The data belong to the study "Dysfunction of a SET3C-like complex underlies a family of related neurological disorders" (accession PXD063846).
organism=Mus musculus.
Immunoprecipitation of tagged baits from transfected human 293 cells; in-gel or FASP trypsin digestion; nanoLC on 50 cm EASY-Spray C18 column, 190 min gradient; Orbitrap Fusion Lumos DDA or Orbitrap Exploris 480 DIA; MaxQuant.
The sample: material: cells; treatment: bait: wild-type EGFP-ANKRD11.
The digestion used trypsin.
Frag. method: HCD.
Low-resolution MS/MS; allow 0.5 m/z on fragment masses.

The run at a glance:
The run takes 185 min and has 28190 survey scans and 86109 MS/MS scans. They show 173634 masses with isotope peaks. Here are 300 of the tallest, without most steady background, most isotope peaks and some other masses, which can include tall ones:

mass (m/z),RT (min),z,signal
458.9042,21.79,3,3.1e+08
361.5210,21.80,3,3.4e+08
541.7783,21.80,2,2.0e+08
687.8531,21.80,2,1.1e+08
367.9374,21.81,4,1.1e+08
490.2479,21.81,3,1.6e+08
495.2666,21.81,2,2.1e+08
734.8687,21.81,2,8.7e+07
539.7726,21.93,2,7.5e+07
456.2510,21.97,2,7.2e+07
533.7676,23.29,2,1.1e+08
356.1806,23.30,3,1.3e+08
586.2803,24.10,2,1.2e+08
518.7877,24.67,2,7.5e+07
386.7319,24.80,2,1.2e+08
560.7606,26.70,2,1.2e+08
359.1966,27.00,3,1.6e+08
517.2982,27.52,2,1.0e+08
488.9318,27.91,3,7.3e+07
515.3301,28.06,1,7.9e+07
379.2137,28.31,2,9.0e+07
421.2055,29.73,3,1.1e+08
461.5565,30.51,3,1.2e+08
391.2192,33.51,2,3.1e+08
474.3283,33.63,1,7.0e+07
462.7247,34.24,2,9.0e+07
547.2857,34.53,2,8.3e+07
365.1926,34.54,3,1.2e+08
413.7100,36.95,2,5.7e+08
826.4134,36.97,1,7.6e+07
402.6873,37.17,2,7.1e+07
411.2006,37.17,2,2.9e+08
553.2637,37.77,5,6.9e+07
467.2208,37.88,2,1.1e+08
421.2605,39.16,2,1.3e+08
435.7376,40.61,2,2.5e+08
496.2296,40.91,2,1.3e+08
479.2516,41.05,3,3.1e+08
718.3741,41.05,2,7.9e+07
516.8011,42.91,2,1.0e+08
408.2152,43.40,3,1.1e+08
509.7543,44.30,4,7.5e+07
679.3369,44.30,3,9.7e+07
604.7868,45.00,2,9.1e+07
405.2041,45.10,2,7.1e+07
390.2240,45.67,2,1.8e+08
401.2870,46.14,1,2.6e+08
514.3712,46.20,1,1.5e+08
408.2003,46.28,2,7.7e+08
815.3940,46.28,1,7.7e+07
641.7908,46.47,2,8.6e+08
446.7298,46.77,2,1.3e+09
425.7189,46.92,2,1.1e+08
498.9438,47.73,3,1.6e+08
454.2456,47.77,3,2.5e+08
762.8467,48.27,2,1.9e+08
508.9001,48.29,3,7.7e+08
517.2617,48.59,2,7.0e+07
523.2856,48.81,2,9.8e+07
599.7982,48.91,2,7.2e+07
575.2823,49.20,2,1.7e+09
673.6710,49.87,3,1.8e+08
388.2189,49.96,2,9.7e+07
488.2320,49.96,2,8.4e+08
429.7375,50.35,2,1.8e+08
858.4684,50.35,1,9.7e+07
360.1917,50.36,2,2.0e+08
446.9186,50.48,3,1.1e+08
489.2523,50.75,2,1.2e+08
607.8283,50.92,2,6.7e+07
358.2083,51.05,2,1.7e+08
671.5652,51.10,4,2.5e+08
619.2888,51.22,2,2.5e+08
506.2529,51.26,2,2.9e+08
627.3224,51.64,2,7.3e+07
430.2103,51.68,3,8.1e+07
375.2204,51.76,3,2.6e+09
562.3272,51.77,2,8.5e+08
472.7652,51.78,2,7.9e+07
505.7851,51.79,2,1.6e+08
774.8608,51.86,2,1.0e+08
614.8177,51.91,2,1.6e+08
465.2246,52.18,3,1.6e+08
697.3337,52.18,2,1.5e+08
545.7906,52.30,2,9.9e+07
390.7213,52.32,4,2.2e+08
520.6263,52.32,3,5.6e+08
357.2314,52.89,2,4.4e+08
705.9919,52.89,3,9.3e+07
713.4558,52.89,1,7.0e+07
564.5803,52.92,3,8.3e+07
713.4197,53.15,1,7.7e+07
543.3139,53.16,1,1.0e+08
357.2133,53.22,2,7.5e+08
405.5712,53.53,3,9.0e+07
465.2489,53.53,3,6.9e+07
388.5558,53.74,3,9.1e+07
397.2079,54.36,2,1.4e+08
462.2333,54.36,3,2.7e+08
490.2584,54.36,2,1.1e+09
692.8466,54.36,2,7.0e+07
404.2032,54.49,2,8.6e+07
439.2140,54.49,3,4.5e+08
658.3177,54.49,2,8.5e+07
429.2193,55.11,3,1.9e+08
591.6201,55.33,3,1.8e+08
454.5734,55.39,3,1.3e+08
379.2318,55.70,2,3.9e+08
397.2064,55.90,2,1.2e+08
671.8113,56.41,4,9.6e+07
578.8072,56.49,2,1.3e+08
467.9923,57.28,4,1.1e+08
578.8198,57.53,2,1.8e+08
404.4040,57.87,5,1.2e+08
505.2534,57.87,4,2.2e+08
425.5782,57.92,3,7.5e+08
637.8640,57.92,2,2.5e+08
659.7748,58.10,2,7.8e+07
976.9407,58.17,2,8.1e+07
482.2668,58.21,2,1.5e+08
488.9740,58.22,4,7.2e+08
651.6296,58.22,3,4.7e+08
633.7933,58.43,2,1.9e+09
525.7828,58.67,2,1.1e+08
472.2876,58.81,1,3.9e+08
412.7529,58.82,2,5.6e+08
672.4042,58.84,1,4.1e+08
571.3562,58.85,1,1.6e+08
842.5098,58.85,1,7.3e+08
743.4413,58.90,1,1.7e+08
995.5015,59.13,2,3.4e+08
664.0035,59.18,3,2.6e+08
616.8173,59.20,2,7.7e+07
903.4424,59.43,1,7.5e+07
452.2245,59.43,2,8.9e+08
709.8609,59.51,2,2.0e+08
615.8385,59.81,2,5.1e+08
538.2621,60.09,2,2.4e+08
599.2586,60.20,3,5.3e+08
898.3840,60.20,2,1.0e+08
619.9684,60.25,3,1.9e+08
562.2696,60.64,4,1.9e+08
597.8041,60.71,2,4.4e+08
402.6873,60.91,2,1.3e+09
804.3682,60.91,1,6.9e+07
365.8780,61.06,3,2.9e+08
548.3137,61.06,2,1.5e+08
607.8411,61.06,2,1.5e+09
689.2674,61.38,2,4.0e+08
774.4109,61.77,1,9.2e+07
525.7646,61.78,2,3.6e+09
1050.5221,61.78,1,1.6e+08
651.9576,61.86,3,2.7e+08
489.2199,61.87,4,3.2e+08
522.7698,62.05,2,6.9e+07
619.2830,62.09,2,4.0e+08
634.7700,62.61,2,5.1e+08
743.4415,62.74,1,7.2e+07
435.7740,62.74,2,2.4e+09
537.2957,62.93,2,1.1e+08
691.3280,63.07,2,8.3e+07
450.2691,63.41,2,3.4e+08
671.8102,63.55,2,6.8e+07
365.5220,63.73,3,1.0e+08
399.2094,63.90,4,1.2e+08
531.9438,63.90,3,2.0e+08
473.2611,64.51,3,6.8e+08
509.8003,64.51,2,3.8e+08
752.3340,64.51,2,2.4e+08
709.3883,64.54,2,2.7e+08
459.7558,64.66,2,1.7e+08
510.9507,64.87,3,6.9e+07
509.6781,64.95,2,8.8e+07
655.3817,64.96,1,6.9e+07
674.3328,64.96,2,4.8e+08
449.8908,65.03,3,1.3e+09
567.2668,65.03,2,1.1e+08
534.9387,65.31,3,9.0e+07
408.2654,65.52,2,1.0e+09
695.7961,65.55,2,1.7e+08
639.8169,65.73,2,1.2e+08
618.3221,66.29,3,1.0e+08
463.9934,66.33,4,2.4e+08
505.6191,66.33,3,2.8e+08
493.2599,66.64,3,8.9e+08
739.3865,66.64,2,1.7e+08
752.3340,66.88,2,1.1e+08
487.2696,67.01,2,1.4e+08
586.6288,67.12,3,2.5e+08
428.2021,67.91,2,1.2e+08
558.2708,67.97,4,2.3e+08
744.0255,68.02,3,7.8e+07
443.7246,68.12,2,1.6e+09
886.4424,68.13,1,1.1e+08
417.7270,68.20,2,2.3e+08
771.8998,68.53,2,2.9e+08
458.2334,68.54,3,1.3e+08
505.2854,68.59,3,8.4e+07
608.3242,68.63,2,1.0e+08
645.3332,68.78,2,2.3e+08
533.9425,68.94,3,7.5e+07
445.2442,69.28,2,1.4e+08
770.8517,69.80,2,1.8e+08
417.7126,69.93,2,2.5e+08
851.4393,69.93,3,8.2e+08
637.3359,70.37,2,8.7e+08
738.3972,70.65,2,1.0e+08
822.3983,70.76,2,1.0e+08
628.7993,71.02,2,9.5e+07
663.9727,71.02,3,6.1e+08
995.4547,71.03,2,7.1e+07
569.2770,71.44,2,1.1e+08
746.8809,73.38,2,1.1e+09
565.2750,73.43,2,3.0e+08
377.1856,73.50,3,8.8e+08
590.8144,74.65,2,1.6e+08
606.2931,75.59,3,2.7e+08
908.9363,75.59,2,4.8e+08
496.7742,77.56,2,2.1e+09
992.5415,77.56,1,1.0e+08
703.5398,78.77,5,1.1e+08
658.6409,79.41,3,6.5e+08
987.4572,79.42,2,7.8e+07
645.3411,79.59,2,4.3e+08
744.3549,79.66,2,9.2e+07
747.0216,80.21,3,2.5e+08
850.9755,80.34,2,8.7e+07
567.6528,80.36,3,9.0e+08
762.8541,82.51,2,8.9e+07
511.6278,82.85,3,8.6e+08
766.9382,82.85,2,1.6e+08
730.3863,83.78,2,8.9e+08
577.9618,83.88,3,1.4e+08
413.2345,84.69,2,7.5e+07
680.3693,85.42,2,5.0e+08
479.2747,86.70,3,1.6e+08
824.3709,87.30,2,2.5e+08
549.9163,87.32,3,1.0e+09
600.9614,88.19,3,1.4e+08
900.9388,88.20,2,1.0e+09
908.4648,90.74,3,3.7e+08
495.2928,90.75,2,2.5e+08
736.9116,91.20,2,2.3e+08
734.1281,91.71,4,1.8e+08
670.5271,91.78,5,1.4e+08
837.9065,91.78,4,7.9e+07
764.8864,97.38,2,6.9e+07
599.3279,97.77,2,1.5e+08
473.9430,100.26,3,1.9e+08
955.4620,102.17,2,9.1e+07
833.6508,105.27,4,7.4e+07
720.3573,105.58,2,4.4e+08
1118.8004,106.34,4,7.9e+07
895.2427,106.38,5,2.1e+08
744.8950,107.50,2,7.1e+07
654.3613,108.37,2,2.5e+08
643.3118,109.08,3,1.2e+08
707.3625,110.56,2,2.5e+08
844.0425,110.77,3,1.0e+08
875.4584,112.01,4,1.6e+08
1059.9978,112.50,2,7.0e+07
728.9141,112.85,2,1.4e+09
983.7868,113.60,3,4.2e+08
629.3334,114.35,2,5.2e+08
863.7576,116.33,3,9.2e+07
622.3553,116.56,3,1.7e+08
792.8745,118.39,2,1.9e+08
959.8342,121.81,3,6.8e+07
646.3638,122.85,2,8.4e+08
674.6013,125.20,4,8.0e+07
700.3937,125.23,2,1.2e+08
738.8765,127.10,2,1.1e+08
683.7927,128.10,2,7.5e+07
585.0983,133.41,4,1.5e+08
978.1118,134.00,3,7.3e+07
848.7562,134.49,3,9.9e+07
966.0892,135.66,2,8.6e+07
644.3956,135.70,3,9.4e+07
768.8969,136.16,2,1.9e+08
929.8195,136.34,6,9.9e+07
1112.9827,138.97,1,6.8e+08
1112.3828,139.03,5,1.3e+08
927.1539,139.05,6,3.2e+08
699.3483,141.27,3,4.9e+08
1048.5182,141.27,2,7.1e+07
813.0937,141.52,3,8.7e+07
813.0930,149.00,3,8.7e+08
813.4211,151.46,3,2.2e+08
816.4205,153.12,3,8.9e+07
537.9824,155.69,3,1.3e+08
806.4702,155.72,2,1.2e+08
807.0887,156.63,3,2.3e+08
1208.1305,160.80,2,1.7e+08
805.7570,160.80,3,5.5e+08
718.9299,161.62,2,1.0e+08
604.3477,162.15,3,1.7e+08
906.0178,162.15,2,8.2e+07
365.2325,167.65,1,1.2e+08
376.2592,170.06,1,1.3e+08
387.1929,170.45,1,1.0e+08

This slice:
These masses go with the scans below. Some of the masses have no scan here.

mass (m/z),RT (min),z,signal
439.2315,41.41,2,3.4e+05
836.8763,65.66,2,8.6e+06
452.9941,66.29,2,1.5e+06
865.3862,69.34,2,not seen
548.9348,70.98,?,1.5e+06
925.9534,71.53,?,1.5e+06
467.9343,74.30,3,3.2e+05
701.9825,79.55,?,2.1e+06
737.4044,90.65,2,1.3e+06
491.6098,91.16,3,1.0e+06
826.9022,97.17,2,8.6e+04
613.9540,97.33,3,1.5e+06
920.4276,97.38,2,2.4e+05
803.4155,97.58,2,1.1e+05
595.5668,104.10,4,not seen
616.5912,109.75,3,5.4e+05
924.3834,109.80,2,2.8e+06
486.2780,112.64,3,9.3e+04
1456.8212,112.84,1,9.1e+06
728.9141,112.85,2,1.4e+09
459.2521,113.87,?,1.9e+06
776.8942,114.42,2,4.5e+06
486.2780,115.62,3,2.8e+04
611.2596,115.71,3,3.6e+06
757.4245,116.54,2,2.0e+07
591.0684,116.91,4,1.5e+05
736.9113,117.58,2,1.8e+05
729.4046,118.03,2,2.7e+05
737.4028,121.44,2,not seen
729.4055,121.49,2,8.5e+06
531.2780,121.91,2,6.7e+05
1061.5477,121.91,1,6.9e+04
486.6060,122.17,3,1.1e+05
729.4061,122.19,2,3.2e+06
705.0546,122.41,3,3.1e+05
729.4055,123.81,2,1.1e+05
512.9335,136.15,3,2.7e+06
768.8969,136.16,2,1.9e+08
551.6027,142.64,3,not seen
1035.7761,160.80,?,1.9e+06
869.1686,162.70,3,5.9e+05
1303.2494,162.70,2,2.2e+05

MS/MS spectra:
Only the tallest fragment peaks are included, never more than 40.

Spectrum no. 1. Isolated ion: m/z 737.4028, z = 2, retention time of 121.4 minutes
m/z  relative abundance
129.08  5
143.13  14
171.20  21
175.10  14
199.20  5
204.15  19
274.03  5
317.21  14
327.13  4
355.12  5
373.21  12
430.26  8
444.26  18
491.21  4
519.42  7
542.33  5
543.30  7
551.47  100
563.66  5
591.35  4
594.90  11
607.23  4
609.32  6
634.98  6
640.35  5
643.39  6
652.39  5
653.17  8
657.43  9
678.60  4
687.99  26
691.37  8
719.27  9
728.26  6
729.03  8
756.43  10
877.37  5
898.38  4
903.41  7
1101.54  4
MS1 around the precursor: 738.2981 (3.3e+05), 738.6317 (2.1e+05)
Interpreted peaks:
* 551.47 = y10++
* 687.99 = y13++
* 171.20 = b2
* 204.15 = y2
* 317.21 = y3
* 143.13 = a2
* 373.21 = b4
* 594.90 = y11++
* 756.43 = y7
* 657.43 = y6
* 430.26 = y4
* 643.39 = y12-H2O++
* 652.39 = y12++
* 542.33 = y10-H2O++
* 640.35 = y6-NH3
* 129.08 = y1-H2O
* 355.12 = b4-H2O
* 1101.54 = y10
Call: VAN(deam)SPTM(ox)VNLLLGK
How sure: secure, 98%
Alternatives: none found

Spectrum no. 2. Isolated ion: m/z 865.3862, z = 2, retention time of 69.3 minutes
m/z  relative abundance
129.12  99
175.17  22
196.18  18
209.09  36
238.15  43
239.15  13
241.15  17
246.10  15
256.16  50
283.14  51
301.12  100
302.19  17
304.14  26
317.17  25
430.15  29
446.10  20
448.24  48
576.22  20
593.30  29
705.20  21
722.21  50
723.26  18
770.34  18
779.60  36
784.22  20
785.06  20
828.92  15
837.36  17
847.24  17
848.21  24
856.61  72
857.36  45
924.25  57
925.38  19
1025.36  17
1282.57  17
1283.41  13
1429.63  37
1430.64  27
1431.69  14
Interpreted peaks:
* 301.12 = b2
* 856.61 = p-H2O++
* 924.25 = y8
* 283.14 = b2-H2O
* 722.21 = y6
* 448.24 = b3
* 1429.63 = y12
* 779.60 = y13++
* 593.30 = y5
* 430.15 = b3-H2O
* 1430.64 = y12 isotope
* 317.17 = y3
* 175.17 = y1
* 705.20 = b5
* 576.22 = b4
* 446.10 = y4
* 925.38 = y8 isotope
* 723.26 = y6 isotope
* 1025.36 = y9
* 837.36 = y7
* 1282.57 = y11
* 246.10 = y2
* 1283.41 = y11 isotope
Call: (cam)-DKFQETSDEFEAAR
How sure: uncertain, 40%
Alternatives: DK(cam)FQETSDEFEAAR, uncertain, 40%; D(cam)KFQETSDEFEAAR, outside chance, 5%

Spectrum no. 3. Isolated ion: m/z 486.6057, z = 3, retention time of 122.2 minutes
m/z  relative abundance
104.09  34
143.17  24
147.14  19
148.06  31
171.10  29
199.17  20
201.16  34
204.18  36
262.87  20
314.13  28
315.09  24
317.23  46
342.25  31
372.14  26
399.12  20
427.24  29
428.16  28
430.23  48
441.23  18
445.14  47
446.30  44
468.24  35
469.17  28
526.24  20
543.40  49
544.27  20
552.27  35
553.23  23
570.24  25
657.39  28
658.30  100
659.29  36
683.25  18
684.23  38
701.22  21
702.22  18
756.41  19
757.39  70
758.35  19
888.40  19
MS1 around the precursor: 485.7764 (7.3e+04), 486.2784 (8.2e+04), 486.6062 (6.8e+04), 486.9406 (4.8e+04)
Compared with scan 1, this peptide measures about 16.00 Da lighter. Recurring here: scan 1's b2, y2, y3 and y4.
Interpreted peaks:
* 658.30 = y6
* 757.39 = y7
* 543.40 = y5
* 430.23 = y4
* 445.14 = y8++
* 317.23 = y3
* 659.29 = y6 isotope
* 204.18 = y2
* 552.27 = b6-H2O
* 104.09 = imm(M)
* 342.25 = b7-H2O++
* 171.10 = b2
* 372.14 = b4
* 570.24 = b6
* 143.17 = a2 or b3++
* 701.22 = b7
* 526.24 = y5-NH3
* 544.27 = y5 isotope
* 758.35 = y7 isotope
* 147.14 = y1
* 888.40 = y8
* 683.25 = b7-H2O
* 441.23 = a5
Call: VANSPTMVN(deam)LLLGK
How sure: probable, 95%
Alternatives: none found

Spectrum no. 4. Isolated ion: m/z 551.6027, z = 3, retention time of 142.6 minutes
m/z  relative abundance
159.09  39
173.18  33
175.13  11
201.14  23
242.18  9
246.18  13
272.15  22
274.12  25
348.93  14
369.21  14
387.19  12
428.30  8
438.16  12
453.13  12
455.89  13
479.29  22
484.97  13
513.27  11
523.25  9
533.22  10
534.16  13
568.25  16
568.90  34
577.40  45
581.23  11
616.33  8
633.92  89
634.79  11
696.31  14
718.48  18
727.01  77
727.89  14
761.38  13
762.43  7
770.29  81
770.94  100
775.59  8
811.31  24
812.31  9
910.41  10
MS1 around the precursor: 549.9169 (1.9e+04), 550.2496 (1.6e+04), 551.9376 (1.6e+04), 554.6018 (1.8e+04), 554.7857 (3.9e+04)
Interpreted peaks:
* 633.92 = y10++
* 770.29 = y12++
* 727.01 = y11++
* 577.40 = y9++
* 159.09 = imm(W)
* 173.18 = a2
* 811.31 = y6
* 201.14 = b2
* 479.29 = b8++
* 272.15 = y2-H2O
* 369.21 = b3-H2O
* 348.93 = y5++
* 696.31 = y5
* 455.89 = y7++
* 484.97 = y11+++
* 453.13 = y3
* 387.19 = b3
* 175.13 = y1
* 581.23 = y4
* 513.27 = y8++
* 910.41 = y7
* 812.31 = y6 isotope
Call: ISWLQDVDDKYDR
How sure: secure, 99%
Alternatives: none found

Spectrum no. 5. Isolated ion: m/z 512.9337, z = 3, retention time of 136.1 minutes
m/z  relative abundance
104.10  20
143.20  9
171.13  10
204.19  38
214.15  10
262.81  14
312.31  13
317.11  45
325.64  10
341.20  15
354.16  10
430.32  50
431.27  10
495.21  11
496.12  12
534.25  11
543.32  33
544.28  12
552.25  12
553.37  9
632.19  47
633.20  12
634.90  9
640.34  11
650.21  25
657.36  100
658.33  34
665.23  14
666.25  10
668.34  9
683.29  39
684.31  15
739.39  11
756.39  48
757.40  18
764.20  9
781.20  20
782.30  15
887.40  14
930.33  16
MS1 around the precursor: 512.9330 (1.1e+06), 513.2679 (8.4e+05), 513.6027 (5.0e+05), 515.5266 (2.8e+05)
Compared with scan 3, this peptide measures about 78.98 Da heavier. Shared peaks include that scan's b2, y2, y3, y4 and y5.
Interpreted peaks:
* 657.36 = y6
* 430.32 = y4
* 756.39 = y7
* 632.19 = b6-H2O
* 317.11 = y3
* 683.29 = b7-H3PO4
* 204.19 = y2
* 658.33 = y6 isotope
* 543.32 = y5
* 650.21 = b6
* 781.20 = b7
* 104.10 = imm(M)
* 757.40 = y7 isotope
* 684.31 = b7-H3PO4 isotope
* 887.40 = y8
* 552.25 = b6-H3PO4
* 544.28 = y5 isotope
* 739.39 = y7-NH3
* 495.21 = y9++
* 640.34 = y6-NH3
* 534.25 = y10-H2O++
* 354.16 = b4-H3PO4
* 431.27 = y4 isotope
* 171.13 = b2
* 634.90 = y12-H3PO4++
* 143.20 = b3++ or a2
* 764.20 = b7-NH3
Call: VANS(ph)PTMVNLLLGK
How sure: probable, 90%
Alternatives: none found

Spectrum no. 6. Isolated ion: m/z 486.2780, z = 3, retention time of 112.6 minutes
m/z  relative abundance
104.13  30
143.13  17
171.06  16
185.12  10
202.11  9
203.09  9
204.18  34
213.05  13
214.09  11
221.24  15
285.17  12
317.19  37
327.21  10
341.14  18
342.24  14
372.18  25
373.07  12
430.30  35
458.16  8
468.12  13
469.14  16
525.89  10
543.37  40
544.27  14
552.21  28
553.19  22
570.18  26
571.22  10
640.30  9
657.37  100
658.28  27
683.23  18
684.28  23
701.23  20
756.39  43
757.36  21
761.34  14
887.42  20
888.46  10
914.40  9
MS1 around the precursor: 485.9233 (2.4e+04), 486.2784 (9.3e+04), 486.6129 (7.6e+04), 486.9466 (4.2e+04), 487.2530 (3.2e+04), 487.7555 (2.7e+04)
Against scan 3, this peptide measures about 0.98 Da lighter. The peaks in common include that scan's b2, b4, b6, b7, y2, y3, y4 and y5.
Interpreted peaks:
* 657.37 = y6
* 756.39 = y7
* 543.37 = y5
* 317.19 = y3
* 430.30 = y4
* 204.18 = y2
* 104.13 = imm(M)
* 552.21 = b6-H2O
* 658.28 = y6 isotope
* 570.18 = b6
* 372.18 = b4
* 757.36 = y7 isotope
* 701.23 = b7
* 887.42 = y8
* 683.23 = b7-H2O
* 143.13 = a2 or b3++
* 171.06 = b2
* 469.14 = b5
* 544.27 = y5 isotope
* 285.17 = b3
* 888.46 = y8 isotope
* 571.22 = b6 isotope
* 640.30 = y6-NH3
* 914.40 = b9
* 458.16 = b9++
Call: VANSPTMVNLLLGK
How sure: secure, 99%
Alternatives: none found

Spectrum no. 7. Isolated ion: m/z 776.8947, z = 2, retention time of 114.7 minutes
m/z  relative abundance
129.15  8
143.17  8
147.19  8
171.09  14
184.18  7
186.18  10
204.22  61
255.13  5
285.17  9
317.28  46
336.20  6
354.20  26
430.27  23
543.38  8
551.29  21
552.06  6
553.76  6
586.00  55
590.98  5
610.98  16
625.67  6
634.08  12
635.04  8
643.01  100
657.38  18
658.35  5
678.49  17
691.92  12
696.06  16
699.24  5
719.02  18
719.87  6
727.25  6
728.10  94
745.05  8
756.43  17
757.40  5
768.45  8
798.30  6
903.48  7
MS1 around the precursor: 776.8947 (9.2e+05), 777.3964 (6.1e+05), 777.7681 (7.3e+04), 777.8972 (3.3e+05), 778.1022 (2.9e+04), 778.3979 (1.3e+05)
Relative to scan 5, the neutral mass is about 16.00 Da heavier. The peaks in common include scan 5's b2, y2, y3, y4, y5, y6 and y7. Shifted by that mass: that scan's y8 to 903.48.
Interpreted peaks:
* 643.01 = y12-H3PO4++
* 728.10 = p-H3PO4++
* 204.22 = y2
* 586.00 = y11-H3PO4++
* 317.28 = y3
* 354.20 = b4-H3PO4
* 430.27 = y4
* 551.29 = y10++
* 657.38 = y6
* 678.49 = y13-H3PO4++
* 756.43 = y7
* 171.09 = b2
* 691.92 = y12++
* 186.18 = y2-H2O
* 285.17 = b3
* 143.17 = a2
* 147.19 = y1
* 129.15 = y1-H2O
* 543.38 = y5
* 903.48 = y8
* 798.30 = b8-H3PO4
* 757.40 = y7 isotope
* 699.24 = b7-H3PO4
* 658.35 = y6 isotope
Call: VANS(ph)PTM(ox)VNLLLGK
How sure: secure, 99%
Alternatives: none found

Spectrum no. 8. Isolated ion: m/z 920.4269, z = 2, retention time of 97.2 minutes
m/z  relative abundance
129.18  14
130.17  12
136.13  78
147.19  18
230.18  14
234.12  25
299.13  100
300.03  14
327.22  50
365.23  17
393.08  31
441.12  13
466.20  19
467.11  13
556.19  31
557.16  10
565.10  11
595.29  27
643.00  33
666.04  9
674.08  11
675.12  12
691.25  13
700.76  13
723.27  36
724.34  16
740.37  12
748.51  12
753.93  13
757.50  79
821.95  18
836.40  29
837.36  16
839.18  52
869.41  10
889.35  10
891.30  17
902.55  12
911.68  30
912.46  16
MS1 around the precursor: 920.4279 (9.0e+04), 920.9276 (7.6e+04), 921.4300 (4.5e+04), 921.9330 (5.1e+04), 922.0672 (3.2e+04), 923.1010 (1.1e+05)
Interpreted peaks:
* 299.13 = a2
* 757.50 = y13++
* 839.18 = y14++
* 327.22 = b2
* 723.27 = y6
* 643.00 = y11++
* 556.19 = b4
* 911.68 = p-H2O++
* 836.40 = y7
* 595.29 = y5
* 234.12 = y2
* 466.20 = y4
* 147.19 = y1
* 365.23 = y3
* 891.30 = b7
* 724.34 = y6 isotope
* 837.36 = y7 isotope
* 129.18 = y1-H2O
* 441.12 = b3
* 691.25 = a5
* 557.16 = b4 isotope
Call: YYNDYGDIIKETMSK
How sure: secure, 99%
Alternatives: none found

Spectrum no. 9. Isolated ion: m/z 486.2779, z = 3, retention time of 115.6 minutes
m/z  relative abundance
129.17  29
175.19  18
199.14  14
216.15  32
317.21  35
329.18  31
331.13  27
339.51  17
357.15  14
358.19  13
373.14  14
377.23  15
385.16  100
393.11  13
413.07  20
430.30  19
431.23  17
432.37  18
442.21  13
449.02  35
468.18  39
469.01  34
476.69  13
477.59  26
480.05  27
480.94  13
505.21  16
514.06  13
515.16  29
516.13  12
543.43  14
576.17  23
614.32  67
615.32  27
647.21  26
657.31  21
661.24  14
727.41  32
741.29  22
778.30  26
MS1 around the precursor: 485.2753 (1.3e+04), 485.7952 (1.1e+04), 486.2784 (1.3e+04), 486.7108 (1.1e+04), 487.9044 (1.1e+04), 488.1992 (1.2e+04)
The same precursor as scan 6, but 3 min later. Recurring here: scan 6's y3, y4 and y6.
Interpreted peaks:
* 317.21 = y3
* 449.02 = b9-H2O++
* 329.18 = y6++
* 657.31 = y6
* 430.30 = y4
* 505.21 = b10-H2O++
* 543.43 = y5 or y10++
Call: VANSPTMVNLLLGK
How sure: probable, 90%
Alternatives: none found

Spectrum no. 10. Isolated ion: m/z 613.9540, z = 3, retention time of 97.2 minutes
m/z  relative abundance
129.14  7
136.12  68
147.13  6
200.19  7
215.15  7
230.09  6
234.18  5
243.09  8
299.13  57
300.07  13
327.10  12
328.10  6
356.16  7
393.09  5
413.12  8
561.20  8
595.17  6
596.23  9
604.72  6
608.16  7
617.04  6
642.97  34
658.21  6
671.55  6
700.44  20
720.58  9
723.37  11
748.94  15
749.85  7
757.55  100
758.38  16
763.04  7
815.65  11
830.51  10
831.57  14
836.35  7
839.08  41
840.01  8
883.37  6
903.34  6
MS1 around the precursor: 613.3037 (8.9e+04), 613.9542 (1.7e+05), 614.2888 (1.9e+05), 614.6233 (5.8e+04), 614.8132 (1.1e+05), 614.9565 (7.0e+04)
The same neutral mass as scan 8, at another charge and at about the same time. The peaks in common include that scan's y1, y2, y5, y6, y7, y11++, y13++ and y14++.
Interpreted peaks:
* 757.55 = y13++
* 136.12 = imm(Y)
* 299.13 = a2
* 839.08 = y14++
* 642.97 = y11++
* 700.44 = y12++
* 327.10 = b2
* 723.37 = y6
* 561.20 = y10++
* 413.12 = a3
* 129.14 = y1-H2O
* 836.35 = y7
* 608.16 = p-H2O+++
* 595.17 = y5
* 147.13 = y1
* 234.18 = y2
Call: YYNDYGDIIKETMSK
How sure: secure, 99%
Alternatives: none found

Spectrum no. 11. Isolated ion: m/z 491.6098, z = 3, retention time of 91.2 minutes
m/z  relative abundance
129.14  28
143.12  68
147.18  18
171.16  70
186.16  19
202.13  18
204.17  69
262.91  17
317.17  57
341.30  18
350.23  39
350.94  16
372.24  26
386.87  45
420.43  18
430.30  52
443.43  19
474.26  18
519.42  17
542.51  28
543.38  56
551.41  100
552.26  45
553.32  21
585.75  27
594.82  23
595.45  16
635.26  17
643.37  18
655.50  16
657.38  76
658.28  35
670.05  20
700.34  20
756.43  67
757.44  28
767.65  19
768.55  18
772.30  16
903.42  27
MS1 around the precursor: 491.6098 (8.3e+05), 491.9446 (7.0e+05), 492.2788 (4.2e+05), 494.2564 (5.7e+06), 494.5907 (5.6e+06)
Compared with scan 1, this peptide measures about 0.98 Da lighter. The peaks in common include that scan's b2, y2, y3, y4, y6, y7, y10++ and y11++.
Interpreted peaks:
* 551.41 = y10++
* 657.38 = y6
* 171.16 = b2
* 204.17 = y2
* 143.12 = a2
* 756.43 = y7
* 317.17 = y3
* 543.38 = y5
* 430.30 = y4
* 350.23 = b7-H2O++
* 658.28 = y6 isotope
* 757.44 = y7 isotope
* 542.51 = y10-H2O++
* 129.14 = y1-H2O
* 903.42 = y8
* 372.24 = b4
* 594.82 = y11++
* 700.34 = b7-NH3
* 186.16 = y2-H2O
* 147.18 = y1
* 635.26 = b12++
Call: VANSPTM(ox)VNLLLGK
How sure: secure, 99%
Alternatives: none found

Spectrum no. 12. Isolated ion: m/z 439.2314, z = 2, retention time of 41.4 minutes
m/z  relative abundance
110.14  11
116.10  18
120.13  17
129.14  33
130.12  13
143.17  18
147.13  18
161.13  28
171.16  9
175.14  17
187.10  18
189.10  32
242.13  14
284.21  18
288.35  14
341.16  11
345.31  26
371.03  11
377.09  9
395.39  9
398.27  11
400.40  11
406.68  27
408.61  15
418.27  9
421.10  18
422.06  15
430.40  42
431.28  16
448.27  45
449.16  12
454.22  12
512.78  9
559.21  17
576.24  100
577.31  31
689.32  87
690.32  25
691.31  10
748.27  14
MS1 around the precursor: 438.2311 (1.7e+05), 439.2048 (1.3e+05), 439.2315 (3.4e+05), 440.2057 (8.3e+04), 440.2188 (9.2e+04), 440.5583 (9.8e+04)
Interpreted peaks:
* 576.24 = y4
* 689.32 = y5
* 448.27 = y3
* 430.40 = p-H2O++
* 189.10 = b2
* 577.31 = y4 isotope
* 161.13 = a2
* 345.31 = y5++
* 690.32 = y5 isotope
* 284.21 = b3-H2O
* 175.14 = y1
* 288.35 = y2
* 449.16 = y3 isotope
* 171.16 = b2-H2O
Call: STLQC(cam)IR
How sure: probable, 95%
Alternatives: none found

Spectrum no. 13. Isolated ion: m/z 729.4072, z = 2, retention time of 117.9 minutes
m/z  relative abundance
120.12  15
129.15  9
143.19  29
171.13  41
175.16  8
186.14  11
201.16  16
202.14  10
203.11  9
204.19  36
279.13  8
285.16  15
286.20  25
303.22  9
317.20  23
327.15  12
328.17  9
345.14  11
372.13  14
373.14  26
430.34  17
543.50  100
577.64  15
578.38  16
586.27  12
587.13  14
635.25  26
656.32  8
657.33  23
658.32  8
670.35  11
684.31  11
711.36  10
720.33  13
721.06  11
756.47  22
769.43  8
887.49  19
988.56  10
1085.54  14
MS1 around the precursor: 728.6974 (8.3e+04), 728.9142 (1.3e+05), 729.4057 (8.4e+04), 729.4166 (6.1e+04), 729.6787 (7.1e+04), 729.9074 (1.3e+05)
The same neutral mass as scan 3, at another charge, but 4 min earlier. A modification may sit on another residue here, which would move the fragments between the two sites. The peaks in common include that scan's b2, y2, y3 and y4.
Interpreted peaks:
* 543.50 = y5 or y10++
* 171.13 = b2
* 204.19 = y2
* 143.19 = a2
* 373.14 = b4
* 286.20 = b3
* 317.20 = y3
* 657.33 = y6
* 756.47 = y7
* 887.49 = y8
* 430.34 = y4
* 587.13 = y11++
* 1085.54 = y10
* 720.33 = p-H2O++
* 684.31 = b7-H2O
* 345.14 = a4
* 186.14 = y2-H2O
* 988.56 = y9
* 129.15 = y1-H2O
* 658.32 = y6 isotope
Call: VAN(deam)SPTMVNLLLGK
How sure: probable, 95%
Alternatives: none found

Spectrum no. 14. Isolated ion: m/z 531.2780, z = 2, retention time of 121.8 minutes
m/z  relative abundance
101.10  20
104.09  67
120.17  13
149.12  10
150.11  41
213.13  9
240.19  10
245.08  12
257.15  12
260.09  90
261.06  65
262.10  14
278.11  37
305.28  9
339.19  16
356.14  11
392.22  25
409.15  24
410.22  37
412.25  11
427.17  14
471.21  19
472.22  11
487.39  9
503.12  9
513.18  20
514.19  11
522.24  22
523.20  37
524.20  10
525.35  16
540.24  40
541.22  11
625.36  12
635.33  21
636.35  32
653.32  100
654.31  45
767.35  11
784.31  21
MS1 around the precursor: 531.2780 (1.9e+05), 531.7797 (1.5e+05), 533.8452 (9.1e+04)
Interpreted peaks:
* 653.32 = b6
* 260.09 = y2-H2O
* 104.09 = imm(M)
* 654.31 = b6 isotope
* 150.11 = y1
* 540.24 = b5
* 278.11 = y2
* 410.22 = b4-NH3
* 392.22 = y3-NH3
* 409.15 = y3
* 784.31 = b7
* 635.33 = y5
* 101.10 = a1
* 339.19 = b3-NH3
* 427.17 = b4
* 257.15 = b2
* 541.22 = b5 isotope
* 356.14 = b3
* 767.35 = b7-NH3
* 240.19 = b2-NH3
Call: QQVALLMQM
How sure: secure, 99%
Alternatives: none found

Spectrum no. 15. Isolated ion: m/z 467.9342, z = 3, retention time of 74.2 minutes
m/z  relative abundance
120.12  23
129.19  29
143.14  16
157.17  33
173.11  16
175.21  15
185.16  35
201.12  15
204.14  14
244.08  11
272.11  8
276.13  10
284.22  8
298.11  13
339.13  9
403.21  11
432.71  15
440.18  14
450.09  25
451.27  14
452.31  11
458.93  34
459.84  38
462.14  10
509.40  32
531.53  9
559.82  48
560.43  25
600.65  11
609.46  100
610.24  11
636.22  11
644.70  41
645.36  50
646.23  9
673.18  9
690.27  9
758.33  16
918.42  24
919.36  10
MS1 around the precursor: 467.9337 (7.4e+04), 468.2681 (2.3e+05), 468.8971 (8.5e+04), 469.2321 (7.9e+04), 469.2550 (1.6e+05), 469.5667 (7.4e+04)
Interpreted peaks:
* 609.46 = y10++
* 645.36 = y5
* 559.82 = y9++
* 644.70 = y11++
* 459.84 = y7++
* 185.16 = b2
* 157.17 = a2 or y1-H2O
* 509.40 = y8++
* 918.42 = y7
* 758.33 = y6
* 175.21 = y1
* 403.21 = y3
* 462.14 = p-H2O+++
* 919.36 = y7 isotope
* 646.23 = y5 isotope
* 531.53 = y4
* 284.22 = b3
* 272.11 = y2-H2O
Call: LAVTVC(cam)INKIDR
How sure: secure, 99%
Alternatives: none found

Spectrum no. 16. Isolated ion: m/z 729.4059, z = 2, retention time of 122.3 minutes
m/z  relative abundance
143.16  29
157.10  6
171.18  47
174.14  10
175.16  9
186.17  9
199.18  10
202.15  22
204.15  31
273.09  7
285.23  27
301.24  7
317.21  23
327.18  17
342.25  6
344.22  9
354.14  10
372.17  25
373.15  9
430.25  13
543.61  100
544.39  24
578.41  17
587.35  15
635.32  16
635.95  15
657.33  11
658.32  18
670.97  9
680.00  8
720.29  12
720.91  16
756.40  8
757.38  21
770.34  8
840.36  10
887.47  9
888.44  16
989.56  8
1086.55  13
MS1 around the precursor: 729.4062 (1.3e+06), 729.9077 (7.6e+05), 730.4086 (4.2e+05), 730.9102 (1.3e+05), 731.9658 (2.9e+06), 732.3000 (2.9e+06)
The same neutral mass as scan 3, in a different charge state and at about the same time. The peaks in common include scan 3's b2, b4, y2, y3, y4, y6, y7 and y8.
Interpreted peaks:
* 543.61 = y5 or y10++
* 171.18 = b2
* 204.15 = y2
* 143.16 = a2
* 285.23 = b3
* 372.17 = b4
* 317.21 = y3
* 757.38 = y7
* 658.32 = y6
* 888.44 = y8
* 587.35 = y11++
* 430.25 = y4
* 1086.55 = y10
* 720.29 = p-H2O++
* 354.14 = b4-H2O
* 344.22 = a4
* 186.17 = y2-H2O
* 680.00 = y13++
* 989.56 = y9
Call: VANSPTMVN(deam)LLLGK
How sure: uncertain, 60%
Alternatives: other, uncertain, 40%

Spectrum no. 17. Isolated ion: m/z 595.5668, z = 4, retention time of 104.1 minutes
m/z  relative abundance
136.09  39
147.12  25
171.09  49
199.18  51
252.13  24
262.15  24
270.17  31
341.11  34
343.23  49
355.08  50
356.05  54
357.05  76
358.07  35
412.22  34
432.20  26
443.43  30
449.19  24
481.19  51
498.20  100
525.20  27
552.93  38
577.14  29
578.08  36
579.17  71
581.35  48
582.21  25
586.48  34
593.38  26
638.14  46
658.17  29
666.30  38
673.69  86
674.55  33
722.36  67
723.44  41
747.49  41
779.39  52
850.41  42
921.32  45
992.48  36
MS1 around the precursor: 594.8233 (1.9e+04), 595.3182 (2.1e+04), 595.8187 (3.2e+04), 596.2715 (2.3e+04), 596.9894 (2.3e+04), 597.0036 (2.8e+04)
Interpreted peaks:
* 673.69 = y12++
* 722.36 = b6
* 343.23 = y3
* 581.35 = y10++
* 638.14 = y11++
* 723.44 = b6 isotope
* 136.09 = imm(Y)
* 586.48 = y5
* 270.17 = b2
* 443.43 = b7++ or y12-H2O+++
* 593.38 = b5
* 147.12 = y1
* 252.13 = b2-H2O
* 449.19 = y12+++
Call: LRLPLEYM(ox)AIC(cam)ALC(cam)AKDPVK isolated at M+2
How sure: secure, 99%
Alternatives: none found

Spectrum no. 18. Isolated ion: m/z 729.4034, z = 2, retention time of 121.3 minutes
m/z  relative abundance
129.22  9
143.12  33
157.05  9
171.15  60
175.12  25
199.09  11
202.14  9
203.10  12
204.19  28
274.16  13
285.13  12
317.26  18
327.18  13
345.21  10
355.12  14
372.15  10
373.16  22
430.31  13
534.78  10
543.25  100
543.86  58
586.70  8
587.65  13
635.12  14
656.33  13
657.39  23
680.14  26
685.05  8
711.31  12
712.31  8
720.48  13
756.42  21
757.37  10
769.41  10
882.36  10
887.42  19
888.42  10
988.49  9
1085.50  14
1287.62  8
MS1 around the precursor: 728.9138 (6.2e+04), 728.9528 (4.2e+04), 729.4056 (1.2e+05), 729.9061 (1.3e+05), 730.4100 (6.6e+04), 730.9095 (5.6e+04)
The same neutral mass as scan 3, at another charge. A modification may sit on another residue here, which would move the fragments between the two sites. Recurring here: that scan's b2, y2, y3 and y4.
Interpreted peaks:
* 171.15 = b2
* 143.12 = a2
* 204.19 = y2
* 680.14 = y13++
* 657.39 = y6
* 373.16 = b4
* 756.42 = y7
* 887.42 = y8
* 317.26 = y3
* 1085.50 = y10
* 355.12 = b4-H2O
* 720.48 = p-H2O++
* 430.31 = y4
* 757.37 = y7 isotope
* 888.42 = y8 isotope
* 345.21 = a4
* 988.49 = y9
* 129.22 = y1-H2O
* 1287.62 = y12
Call: VAN(deam)SPTMVNLLLGK
How sure: favoured, 70%
Alternatives: other, outside chance, 30%

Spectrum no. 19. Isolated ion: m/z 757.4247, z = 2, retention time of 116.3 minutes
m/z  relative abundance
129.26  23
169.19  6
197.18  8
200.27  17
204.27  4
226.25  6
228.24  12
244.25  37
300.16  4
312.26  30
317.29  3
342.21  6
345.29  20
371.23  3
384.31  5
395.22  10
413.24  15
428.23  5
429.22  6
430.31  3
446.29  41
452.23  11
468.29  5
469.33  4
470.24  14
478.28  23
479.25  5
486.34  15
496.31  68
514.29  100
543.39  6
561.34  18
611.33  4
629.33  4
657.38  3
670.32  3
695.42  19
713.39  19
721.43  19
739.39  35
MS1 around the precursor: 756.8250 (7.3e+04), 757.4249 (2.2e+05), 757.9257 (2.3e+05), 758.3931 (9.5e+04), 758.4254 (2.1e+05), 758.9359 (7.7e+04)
Compared with scan 6, this peptide measures about 57.02 Da heavier. The peaks in common include that scan's y2, y3, y5 and y6. Moved by the same mass: scan 6's b2 to 228.24, b3 to 342.21, b4 to 429.22.
Interpreted peaks:
* 129.26 = a1 or y1-H2O
* 200.27 = a2
* 413.24 = y4-NH3
* 228.24 = b2
* 342.21 = b3
* 543.39 = y5
* 429.22 = b4
* 300.16 = y3-NH3
* 204.27 = y2
* 657.38 = y6
* 317.29 = y3
Call: (cam)-VANSPTMVNLLLGK
How sure: favoured, 75%
Alternatives: other, outside chance, 25%

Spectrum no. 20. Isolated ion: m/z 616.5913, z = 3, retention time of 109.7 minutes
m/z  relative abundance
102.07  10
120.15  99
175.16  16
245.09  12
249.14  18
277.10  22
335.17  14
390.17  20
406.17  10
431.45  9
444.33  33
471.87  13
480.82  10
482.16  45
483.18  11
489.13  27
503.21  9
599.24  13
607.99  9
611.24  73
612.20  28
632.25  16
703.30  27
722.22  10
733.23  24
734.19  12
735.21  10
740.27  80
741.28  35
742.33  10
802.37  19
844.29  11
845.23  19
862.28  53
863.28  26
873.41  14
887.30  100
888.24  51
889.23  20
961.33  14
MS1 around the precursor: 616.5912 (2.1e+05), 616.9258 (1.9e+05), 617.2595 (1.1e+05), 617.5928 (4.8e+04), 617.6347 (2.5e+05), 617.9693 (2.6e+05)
Interpreted peaks:
* 887.30 = y6
* 120.15 = imm(F)
* 740.27 = y5
* 611.24 = y4
* 862.28 = b7
* 888.24 = y6 isotope
* 482.16 = y3
* 741.28 = y5 isotope
* 444.33 = y6++
* 612.20 = y4 isotope
* 489.13 = b4
* 863.28 = b7 isotope
* 733.23 = b6
* 390.17 = b3
* 845.23 = b7-NH3
* 175.16 = y1
* 961.33 = b8
* 335.17 = y2
* 734.19 = b6 isotope
* 245.09 = b2-NH3 or b4++
* 483.18 = y3 isotope
* 844.29 = b7-H2O
* 722.22 = y5-H2O
Call: M(ox)NQVEDEVFEEFC(cam)R
How sure: secure, 99%
Alternatives: none found

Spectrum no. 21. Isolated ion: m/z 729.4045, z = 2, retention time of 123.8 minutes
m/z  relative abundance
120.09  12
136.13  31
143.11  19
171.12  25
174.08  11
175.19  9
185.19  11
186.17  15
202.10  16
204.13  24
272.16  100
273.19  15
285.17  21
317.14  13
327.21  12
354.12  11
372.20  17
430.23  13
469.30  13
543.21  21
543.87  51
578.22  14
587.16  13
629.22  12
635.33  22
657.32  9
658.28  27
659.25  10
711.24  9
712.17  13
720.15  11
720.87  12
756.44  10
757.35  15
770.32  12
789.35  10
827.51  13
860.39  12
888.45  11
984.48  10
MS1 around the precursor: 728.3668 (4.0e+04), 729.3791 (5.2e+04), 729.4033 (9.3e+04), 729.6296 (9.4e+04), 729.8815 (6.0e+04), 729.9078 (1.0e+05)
The same neutral mass as scan 3, at another charge, but 2 min later. Shared peaks include scan 3's b4, y2, y3, y4, y5, y6, y7 and y8.
Interpreted peaks:
* 543.87 = y10++
* 658.28 = y6
* 171.12 = b2
* 204.13 = y2
* 285.17 = b3
* 543.21 = y5
* 143.11 = a2
* 372.20 = b4
* 186.17 = y2-H2O
* 757.35 = y7
* 430.23 = y4
* 469.30 = b5
* 317.14 = y3
* 888.45 = y8
* 354.12 = b4-H2O
* 659.25 = y6 isotope
Call: VANSPTMVN(deam)LLLGK
How sure: probable, 95%
Alternatives: none found

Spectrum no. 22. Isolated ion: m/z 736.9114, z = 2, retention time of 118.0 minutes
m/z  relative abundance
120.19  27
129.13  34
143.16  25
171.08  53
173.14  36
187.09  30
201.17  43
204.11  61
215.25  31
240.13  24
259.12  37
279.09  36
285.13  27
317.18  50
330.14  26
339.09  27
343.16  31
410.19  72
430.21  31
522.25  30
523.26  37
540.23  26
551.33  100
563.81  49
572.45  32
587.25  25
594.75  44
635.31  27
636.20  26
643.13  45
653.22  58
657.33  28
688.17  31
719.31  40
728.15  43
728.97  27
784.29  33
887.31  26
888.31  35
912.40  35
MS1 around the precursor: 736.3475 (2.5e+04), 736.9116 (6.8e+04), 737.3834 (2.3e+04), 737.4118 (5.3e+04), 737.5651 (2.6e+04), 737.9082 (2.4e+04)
The same neutral mass as scan 11, at another charge, but 27 min later. Recurring here: scan 11's b2, y2, y3, y4, y6, y10++ and y11++.
Interpreted peaks:
* 551.33 = y10++
* 204.11 = y2
* 171.08 = b2
* 317.18 = y3
* 594.75 = y11++
* 728.15 = p-H2O++
* 912.40 = b9-H2O
* 129.13 = y1-H2O
* 430.21 = y4
* 657.33 = y6
* 285.13 = b3
* 143.16 = a2
Call: VANSPTM(ox)VNLLLGK
How sure: secure, 99%
Alternatives: none found

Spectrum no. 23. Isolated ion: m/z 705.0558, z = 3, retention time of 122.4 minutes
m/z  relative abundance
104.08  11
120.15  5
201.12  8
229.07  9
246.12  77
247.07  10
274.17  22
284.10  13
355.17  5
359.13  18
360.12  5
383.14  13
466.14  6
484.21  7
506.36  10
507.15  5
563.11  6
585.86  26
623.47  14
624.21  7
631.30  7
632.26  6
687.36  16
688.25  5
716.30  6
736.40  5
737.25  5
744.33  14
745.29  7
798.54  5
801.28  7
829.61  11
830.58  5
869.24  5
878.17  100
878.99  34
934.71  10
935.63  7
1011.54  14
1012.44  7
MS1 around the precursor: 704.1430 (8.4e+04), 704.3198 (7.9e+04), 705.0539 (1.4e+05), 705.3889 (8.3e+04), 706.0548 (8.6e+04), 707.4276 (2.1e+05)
Interpreted peaks:
* 878.17 = y15++
* 246.12 = b2
* 585.86 = y15+++
* 274.17 = y2
* 359.13 = b3
* 687.36 = y5
* 623.47 = y16+++
* 1011.54 = y8
* 104.08 = imm(M)
* 829.61 = y14++
* 506.36 = y8++
* 934.71 = y16++
* 229.07 = b2-NH3
* 624.21 = b6-H2O
* 1012.44 = y8 isotope
* 484.21 = y4-H2O
* 120.15 = imm(F)
* 688.25 = y5 isotope
* 736.40 = y12++
* 360.12 = b3 isotope
Call: MNLPGEVTFLPLNK(cam)LDVR
How sure: favoured, 65%
Alternatives: other, outside chance, 35%

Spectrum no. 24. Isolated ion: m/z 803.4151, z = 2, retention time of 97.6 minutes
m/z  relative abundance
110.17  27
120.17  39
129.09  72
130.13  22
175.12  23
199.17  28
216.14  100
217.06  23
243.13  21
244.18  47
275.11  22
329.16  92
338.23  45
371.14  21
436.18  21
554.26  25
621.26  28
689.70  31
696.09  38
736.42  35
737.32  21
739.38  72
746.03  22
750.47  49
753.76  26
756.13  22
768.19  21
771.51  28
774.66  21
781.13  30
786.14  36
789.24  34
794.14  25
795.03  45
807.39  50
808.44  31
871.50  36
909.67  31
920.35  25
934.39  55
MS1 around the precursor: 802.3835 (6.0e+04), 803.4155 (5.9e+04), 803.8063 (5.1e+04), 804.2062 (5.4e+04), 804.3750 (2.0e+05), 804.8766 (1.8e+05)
Interpreted peaks:
* 216.14 = b2
* 329.16 = b3
* 807.39 = y6
* 120.17 = imm(F)
* 696.09 = y11++
* 736.42 = y5
* 808.44 = y6 isotope
* 771.51 = a7
* 199.17 = b2-NH3
* 621.26 = y4
* 920.35 = y7
* 175.12 = y1
* 436.18 = y3
* 737.32 = y5 isotope
Call: SQLIDELADK(cam)FNR
How sure: favoured, 75%
Alternatives: other, outside chance, 25%

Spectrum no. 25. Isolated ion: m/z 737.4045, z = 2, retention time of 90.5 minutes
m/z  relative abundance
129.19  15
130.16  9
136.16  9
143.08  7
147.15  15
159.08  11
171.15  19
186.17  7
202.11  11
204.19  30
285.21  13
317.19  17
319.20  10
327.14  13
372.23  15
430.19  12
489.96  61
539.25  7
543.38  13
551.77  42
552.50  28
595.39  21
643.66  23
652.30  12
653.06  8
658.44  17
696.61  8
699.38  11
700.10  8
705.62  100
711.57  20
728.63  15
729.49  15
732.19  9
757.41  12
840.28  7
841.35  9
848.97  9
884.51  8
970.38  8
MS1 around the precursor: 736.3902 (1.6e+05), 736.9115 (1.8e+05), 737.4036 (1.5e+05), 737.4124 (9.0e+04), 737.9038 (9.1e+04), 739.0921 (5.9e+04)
The same precursor as scan 1, but 31 min earlier. A modification may sit on another residue here, which would move the fragments between the two sites. Shared peaks include that scan's b2, y2, y3, y4, y10++, y11++ and y12++.
Interpreted peaks:
* 551.77 = y10++
* 204.19 = y2
* 595.39 = y11++
* 171.15 = b2
* 317.19 = y3
* 658.44 = y6
* 147.15 = y1
* 372.23 = b4
* 129.19 = y1-H2O
* 728.63 = p-H2O++
* 285.21 = b3
* 543.38 = y5
* 430.19 = y4
* 652.30 = y12++
* 757.41 = y7
* 699.38 = b7-H2O
* 143.08 = a2
* 186.17 = y2-H2O
Call: VANSPTM(ox)VN(deam)LLLGK
How sure: secure, 99%
Alternatives: none found

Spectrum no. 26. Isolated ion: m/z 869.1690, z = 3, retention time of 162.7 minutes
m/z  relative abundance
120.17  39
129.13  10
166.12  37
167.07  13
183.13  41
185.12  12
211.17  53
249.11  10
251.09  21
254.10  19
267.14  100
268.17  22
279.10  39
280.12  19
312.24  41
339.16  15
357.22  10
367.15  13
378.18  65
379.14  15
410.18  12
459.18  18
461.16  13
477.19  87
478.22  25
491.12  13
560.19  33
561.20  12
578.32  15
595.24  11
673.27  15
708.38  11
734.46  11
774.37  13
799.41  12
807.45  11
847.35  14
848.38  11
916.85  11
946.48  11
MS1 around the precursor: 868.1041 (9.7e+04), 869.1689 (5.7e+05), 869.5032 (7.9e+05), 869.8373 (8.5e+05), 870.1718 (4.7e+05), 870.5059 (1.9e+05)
Interpreted peaks:
* 267.14 = y2
* 477.19 = y4
* 378.18 = b3
* 279.10 = b2
* 120.17 = imm(F)
* 166.12 = y1
* 560.19 = b5-H2O
* 478.22 = y4 isotope
* 251.09 = a2
* 459.18 = y4-H2O
* 673.27 = b6-H2O
* 379.14 = b3 isotope
* 578.32 = b5
* 847.35 = b8
* 491.12 = b4
* 774.37 = y7
* 561.20 = b5-H2O isotope
* 807.45 = b15-H2O++
* 916.85 = b17++
* 946.48 = b9
* 249.11 = y2-H2O
Call: DYVISLGVVKPLLSFISPSIPITF
How sure: probable, 90%
Alternatives: none found

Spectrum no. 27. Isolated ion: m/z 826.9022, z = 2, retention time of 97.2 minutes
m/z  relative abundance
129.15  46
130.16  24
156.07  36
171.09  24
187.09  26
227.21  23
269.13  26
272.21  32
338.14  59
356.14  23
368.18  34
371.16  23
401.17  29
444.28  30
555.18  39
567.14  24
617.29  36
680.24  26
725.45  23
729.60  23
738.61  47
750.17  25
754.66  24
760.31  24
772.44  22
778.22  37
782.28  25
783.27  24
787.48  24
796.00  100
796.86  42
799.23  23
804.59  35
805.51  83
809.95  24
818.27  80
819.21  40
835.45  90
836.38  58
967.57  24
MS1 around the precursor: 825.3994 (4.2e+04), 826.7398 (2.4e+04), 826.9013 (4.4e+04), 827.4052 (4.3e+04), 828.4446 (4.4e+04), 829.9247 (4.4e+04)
Interpreted peaks:
* 835.45 = y7
* 836.38 = y7 isotope
* 555.18 = b6-NH3
* 156.07 = y1
* 368.18 = y3
* 272.21 = b3
* 401.17 = b4
* 269.13 = y2
Call: TGIENGDMPEQIVIH
How sure: secure, 99%
Alternatives: none found

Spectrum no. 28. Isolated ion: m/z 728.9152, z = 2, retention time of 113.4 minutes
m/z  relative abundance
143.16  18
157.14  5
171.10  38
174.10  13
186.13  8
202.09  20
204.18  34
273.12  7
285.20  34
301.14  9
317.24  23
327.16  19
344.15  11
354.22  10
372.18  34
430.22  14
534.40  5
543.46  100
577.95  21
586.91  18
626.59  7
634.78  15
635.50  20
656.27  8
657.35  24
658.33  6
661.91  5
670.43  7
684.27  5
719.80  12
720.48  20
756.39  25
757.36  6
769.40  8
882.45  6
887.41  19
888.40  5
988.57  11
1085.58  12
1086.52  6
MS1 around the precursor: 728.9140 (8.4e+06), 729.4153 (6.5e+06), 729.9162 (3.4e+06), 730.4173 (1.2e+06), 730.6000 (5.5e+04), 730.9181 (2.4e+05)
The same neutral mass as scan 6, in a different charge state. The peaks in common include scan 6's b4, y2, y3, y4, y5, y6, y7 and y8.
Interpreted peaks:
* 543.46 = y5
* 171.10 = b2
* 204.18 = y2
* 372.18 = b4
* 285.20 = b3
* 756.39 = y7
* 657.35 = y6
* 317.24 = y3
* 577.95 = y11-H2O++
* 887.41 = y8
* 586.91 = y11++
* 143.16 = a2
* 430.22 = y4
* 1085.58 = y10
* 719.80 = p-H2O++
* 988.57 = y9
* 344.15 = a4
* 354.22 = b4-H2O
* 186.13 = y2-H2O
* 670.43 = y13-H2O++
* 757.36 = y7 isotope
* 1086.52 = y10 isotope
* 658.33 = y6 isotope
* 684.27 = b7-NH3
* 534.40 = y10-H2O++
* 888.40 = y8 isotope
Call: VANSPTMVNLLLGK
How sure: secure, 99%
Alternatives: none found

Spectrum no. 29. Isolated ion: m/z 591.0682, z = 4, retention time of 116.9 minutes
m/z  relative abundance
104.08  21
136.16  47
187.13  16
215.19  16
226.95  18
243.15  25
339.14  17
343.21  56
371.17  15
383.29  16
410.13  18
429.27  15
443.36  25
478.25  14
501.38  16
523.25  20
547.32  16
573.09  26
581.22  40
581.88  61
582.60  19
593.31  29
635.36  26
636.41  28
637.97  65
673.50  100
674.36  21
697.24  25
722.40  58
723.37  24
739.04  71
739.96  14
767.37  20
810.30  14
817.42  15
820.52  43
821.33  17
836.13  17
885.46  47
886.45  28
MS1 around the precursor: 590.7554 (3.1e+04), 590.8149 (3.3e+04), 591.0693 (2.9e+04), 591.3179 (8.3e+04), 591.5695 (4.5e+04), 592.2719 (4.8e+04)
Interpreted peaks:
* 673.50 = y12++
* 739.04 = y13++
* 637.97 = y11++
* 722.40 = b6
* 343.21 = y3
* 885.46 = b7
* 136.16 = imm(Y)
* 820.52 = y14++
* 581.22 = y10++
* 593.31 = b5
* 886.45 = b7 isotope
* 443.36 = b7++ or y12-H2O+++
* 723.37 = b6 isotope
* 104.08 = imm(M)
* 383.29 = b3
* 501.38 = y9++
* 547.32 = y14+++
* 817.42 = y7
Call: LRLPLEYMAIC(cam)ALC(cam)AKDPVK
How sure: secure, 99%
Alternatives: none found

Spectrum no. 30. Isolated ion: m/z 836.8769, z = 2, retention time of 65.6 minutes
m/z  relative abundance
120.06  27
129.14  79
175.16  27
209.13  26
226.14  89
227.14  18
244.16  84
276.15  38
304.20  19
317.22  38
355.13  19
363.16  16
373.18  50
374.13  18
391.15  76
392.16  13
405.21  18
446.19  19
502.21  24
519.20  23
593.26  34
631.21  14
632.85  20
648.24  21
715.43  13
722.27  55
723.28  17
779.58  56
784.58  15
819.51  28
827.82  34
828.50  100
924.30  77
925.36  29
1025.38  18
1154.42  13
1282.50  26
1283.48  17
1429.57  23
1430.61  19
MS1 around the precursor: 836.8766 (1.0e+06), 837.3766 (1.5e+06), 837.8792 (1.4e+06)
Interpreted peaks:
* 226.14 = b2-H2O
* 244.16 = b2
* 924.30 = y8
* 391.15 = b3
* 779.58 = y13++
* 722.27 = y6
* 373.18 = b3-H2O
* 317.22 = y3
* 827.82 = p-H2O++
* 593.26 = y5
* 925.36 = y8 isotope
* 175.16 = y1
* 120.06 = imm(F)
* 1282.50 = y11
* 502.21 = b4-NH3
* 519.20 = b4
* 1429.57 = y12
* 648.24 = b5
* 632.85 = y11-H2O++
* 1430.61 = y12 isotope
* 446.19 = y4
* 1025.38 = y9
* 1283.48 = y11 isotope
* 723.28 = y6 isotope
* 363.16 = a3
* 631.21 = b5-NH3
* 1154.42 = y10
* 715.43 = y12++
* 392.16 = b3 isotope
Call: DKFQETSDEFEAAR
How sure: secure, 99%
Alternatives: none found

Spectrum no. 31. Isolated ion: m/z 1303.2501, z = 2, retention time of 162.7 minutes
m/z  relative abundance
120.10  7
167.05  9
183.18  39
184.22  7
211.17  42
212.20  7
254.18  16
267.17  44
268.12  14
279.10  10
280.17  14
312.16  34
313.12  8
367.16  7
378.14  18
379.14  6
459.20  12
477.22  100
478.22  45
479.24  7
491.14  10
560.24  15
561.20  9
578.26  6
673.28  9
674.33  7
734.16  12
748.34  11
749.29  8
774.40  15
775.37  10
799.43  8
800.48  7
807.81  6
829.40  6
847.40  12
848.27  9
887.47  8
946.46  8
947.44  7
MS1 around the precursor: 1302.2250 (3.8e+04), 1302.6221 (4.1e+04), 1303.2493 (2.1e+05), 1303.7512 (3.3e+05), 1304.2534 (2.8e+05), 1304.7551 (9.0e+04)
Same neutral mass as scan 26, in a different charge state and at about the same time. Recurring here: scan 26's b3, b4, b5, b8, b9, y2, y4 and y7.
Interpreted peaks:
* 477.22 = y4
* 267.17 = y2
* 378.14 = b3
* 560.24 = b5-H2O
* 774.40 = y7
* 847.40 = b8
* 459.20 = y4-H2O
* 748.34 = b7
* 279.10 = b2
* 491.14 = b4
* 673.28 = b6-H2O
* 946.46 = b9
* 120.10 = imm(F)
* 379.14 = b3 isotope
* 578.26 = b5
* 829.40 = b8-H2O
Call: DYVISLGVVKPLLSFISPSIPITF
How sure: probable, 90%
Alternatives: none found

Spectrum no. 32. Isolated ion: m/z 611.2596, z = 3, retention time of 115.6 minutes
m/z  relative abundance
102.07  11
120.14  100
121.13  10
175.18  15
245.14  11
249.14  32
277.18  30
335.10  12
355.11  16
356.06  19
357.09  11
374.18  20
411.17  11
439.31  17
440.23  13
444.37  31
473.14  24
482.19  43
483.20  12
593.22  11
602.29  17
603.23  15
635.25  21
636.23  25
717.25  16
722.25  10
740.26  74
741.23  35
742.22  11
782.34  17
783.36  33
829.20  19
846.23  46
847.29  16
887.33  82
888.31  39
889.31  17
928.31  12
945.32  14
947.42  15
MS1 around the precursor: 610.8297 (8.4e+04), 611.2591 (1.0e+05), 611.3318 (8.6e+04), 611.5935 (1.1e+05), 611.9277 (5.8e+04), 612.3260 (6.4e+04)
Compared with scan 20, the neutral mass is about 16.00 Da lighter. The peaks in common include that scan's y1, y2, y3, y5, y6 and y6++. Shifted by that mass: scan 20's b3 to 374.18, b4 to 473.14, b6 to 717.25, b7 to 846.23, b8 to 945.32.
Interpreted peaks:
* 120.14 = imm(F)
* 887.33 = y6
* 740.26 = y5
* 846.23 = b7
* 482.19 = y3
* 888.31 = y6 isotope
* 741.23 = y5 isotope
* 444.37 = y6++
* 473.14 = b4
* 374.18 = b3
* 356.06 = b3-H2O
* 602.29 = b5 or b10-H2O++
* 847.29 = b7 isotope
* 717.25 = b6
* 175.18 = y1
* 945.32 = b8
* 335.10 = y2
* 483.20 = y3 isotope
* 928.31 = b8-NH3
* 593.22 = y4-H2O
* 722.25 = y5-H2O
Call: MNQVEDEVFEEFC(cam)R
How sure: secure, 99%
Alternatives: none found

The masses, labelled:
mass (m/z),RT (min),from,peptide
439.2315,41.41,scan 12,STLQC(cam)IR
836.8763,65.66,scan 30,DKFQETSDEFEAAR
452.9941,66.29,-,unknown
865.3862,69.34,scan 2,(cam)-DKFQETSDEFEAAR (site uncertain)
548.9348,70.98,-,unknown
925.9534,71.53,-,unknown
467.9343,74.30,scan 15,LAVTVC(cam)INKIDR
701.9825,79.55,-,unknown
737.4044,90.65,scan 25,VANSPTM(ox)VN(deam)LLLGK
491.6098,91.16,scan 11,VANSPTM(ox)VNLLLGK
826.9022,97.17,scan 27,TGIENGDMPEQIVIH
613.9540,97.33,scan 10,YYNDYGDIIKETMSK
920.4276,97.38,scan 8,YYNDYGDIIKETMSK
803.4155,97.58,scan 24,SQLIDELADK(cam)FNR (uncertain)
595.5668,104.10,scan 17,LRLPLEYM(ox)AIC(cam)ALC(cam)AKDPVK isolated at M+2
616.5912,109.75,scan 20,M(ox)NQVEDEVFEEFC(cam)R
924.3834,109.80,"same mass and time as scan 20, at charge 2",M(ox)NQVEDEVFEEFC(cam)R
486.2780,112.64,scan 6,VANSPTMVNLLLGK
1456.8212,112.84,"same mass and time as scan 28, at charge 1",VANSPTMVNLLLGK
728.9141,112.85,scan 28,VANSPTMVNLLLGK
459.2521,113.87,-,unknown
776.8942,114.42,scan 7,VANS(ph)PTM(ox)VNLLLGK
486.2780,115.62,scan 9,VANSPTMVNLLLGK
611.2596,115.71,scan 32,MNQVEDEVFEEFC(cam)R
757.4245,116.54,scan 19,(cam)-VANSPTMVNLLLGK (uncertain)
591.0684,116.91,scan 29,LRLPLEYMAIC(cam)ALC(cam)AKDPVK
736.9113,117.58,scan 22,VANSPTM(ox)VNLLLGK
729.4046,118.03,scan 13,VAN(deam)SPTMVNLLLGK
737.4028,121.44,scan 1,VAN(deam)SPTM(ox)VNLLLGK
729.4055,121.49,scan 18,VAN(deam)SPTMVNLLLGK (uncertain)
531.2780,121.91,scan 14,QQVALLMQM
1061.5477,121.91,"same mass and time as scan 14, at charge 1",QQVALLMQM
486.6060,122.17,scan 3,VANSPTMVN(deam)LLLGK
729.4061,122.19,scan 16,VANSPTMVN(deam)LLLGK (uncertain)
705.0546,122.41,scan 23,MNLPGEVTFLPLNK(cam)LDVR (uncertain)
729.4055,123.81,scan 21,VANSPTMVN(deam)LLLGK
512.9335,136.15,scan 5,VANS(ph)PTMVNLLLGK
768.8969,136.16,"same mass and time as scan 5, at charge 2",VANS(ph)PTMVNLLLGK
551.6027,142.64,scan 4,ISWLQDVDDKYDR
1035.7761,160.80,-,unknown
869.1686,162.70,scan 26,DYVISLGVVKPLLSFISPSIPITF
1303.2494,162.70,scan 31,DYVISLGVVKPLLSFISPSIPITF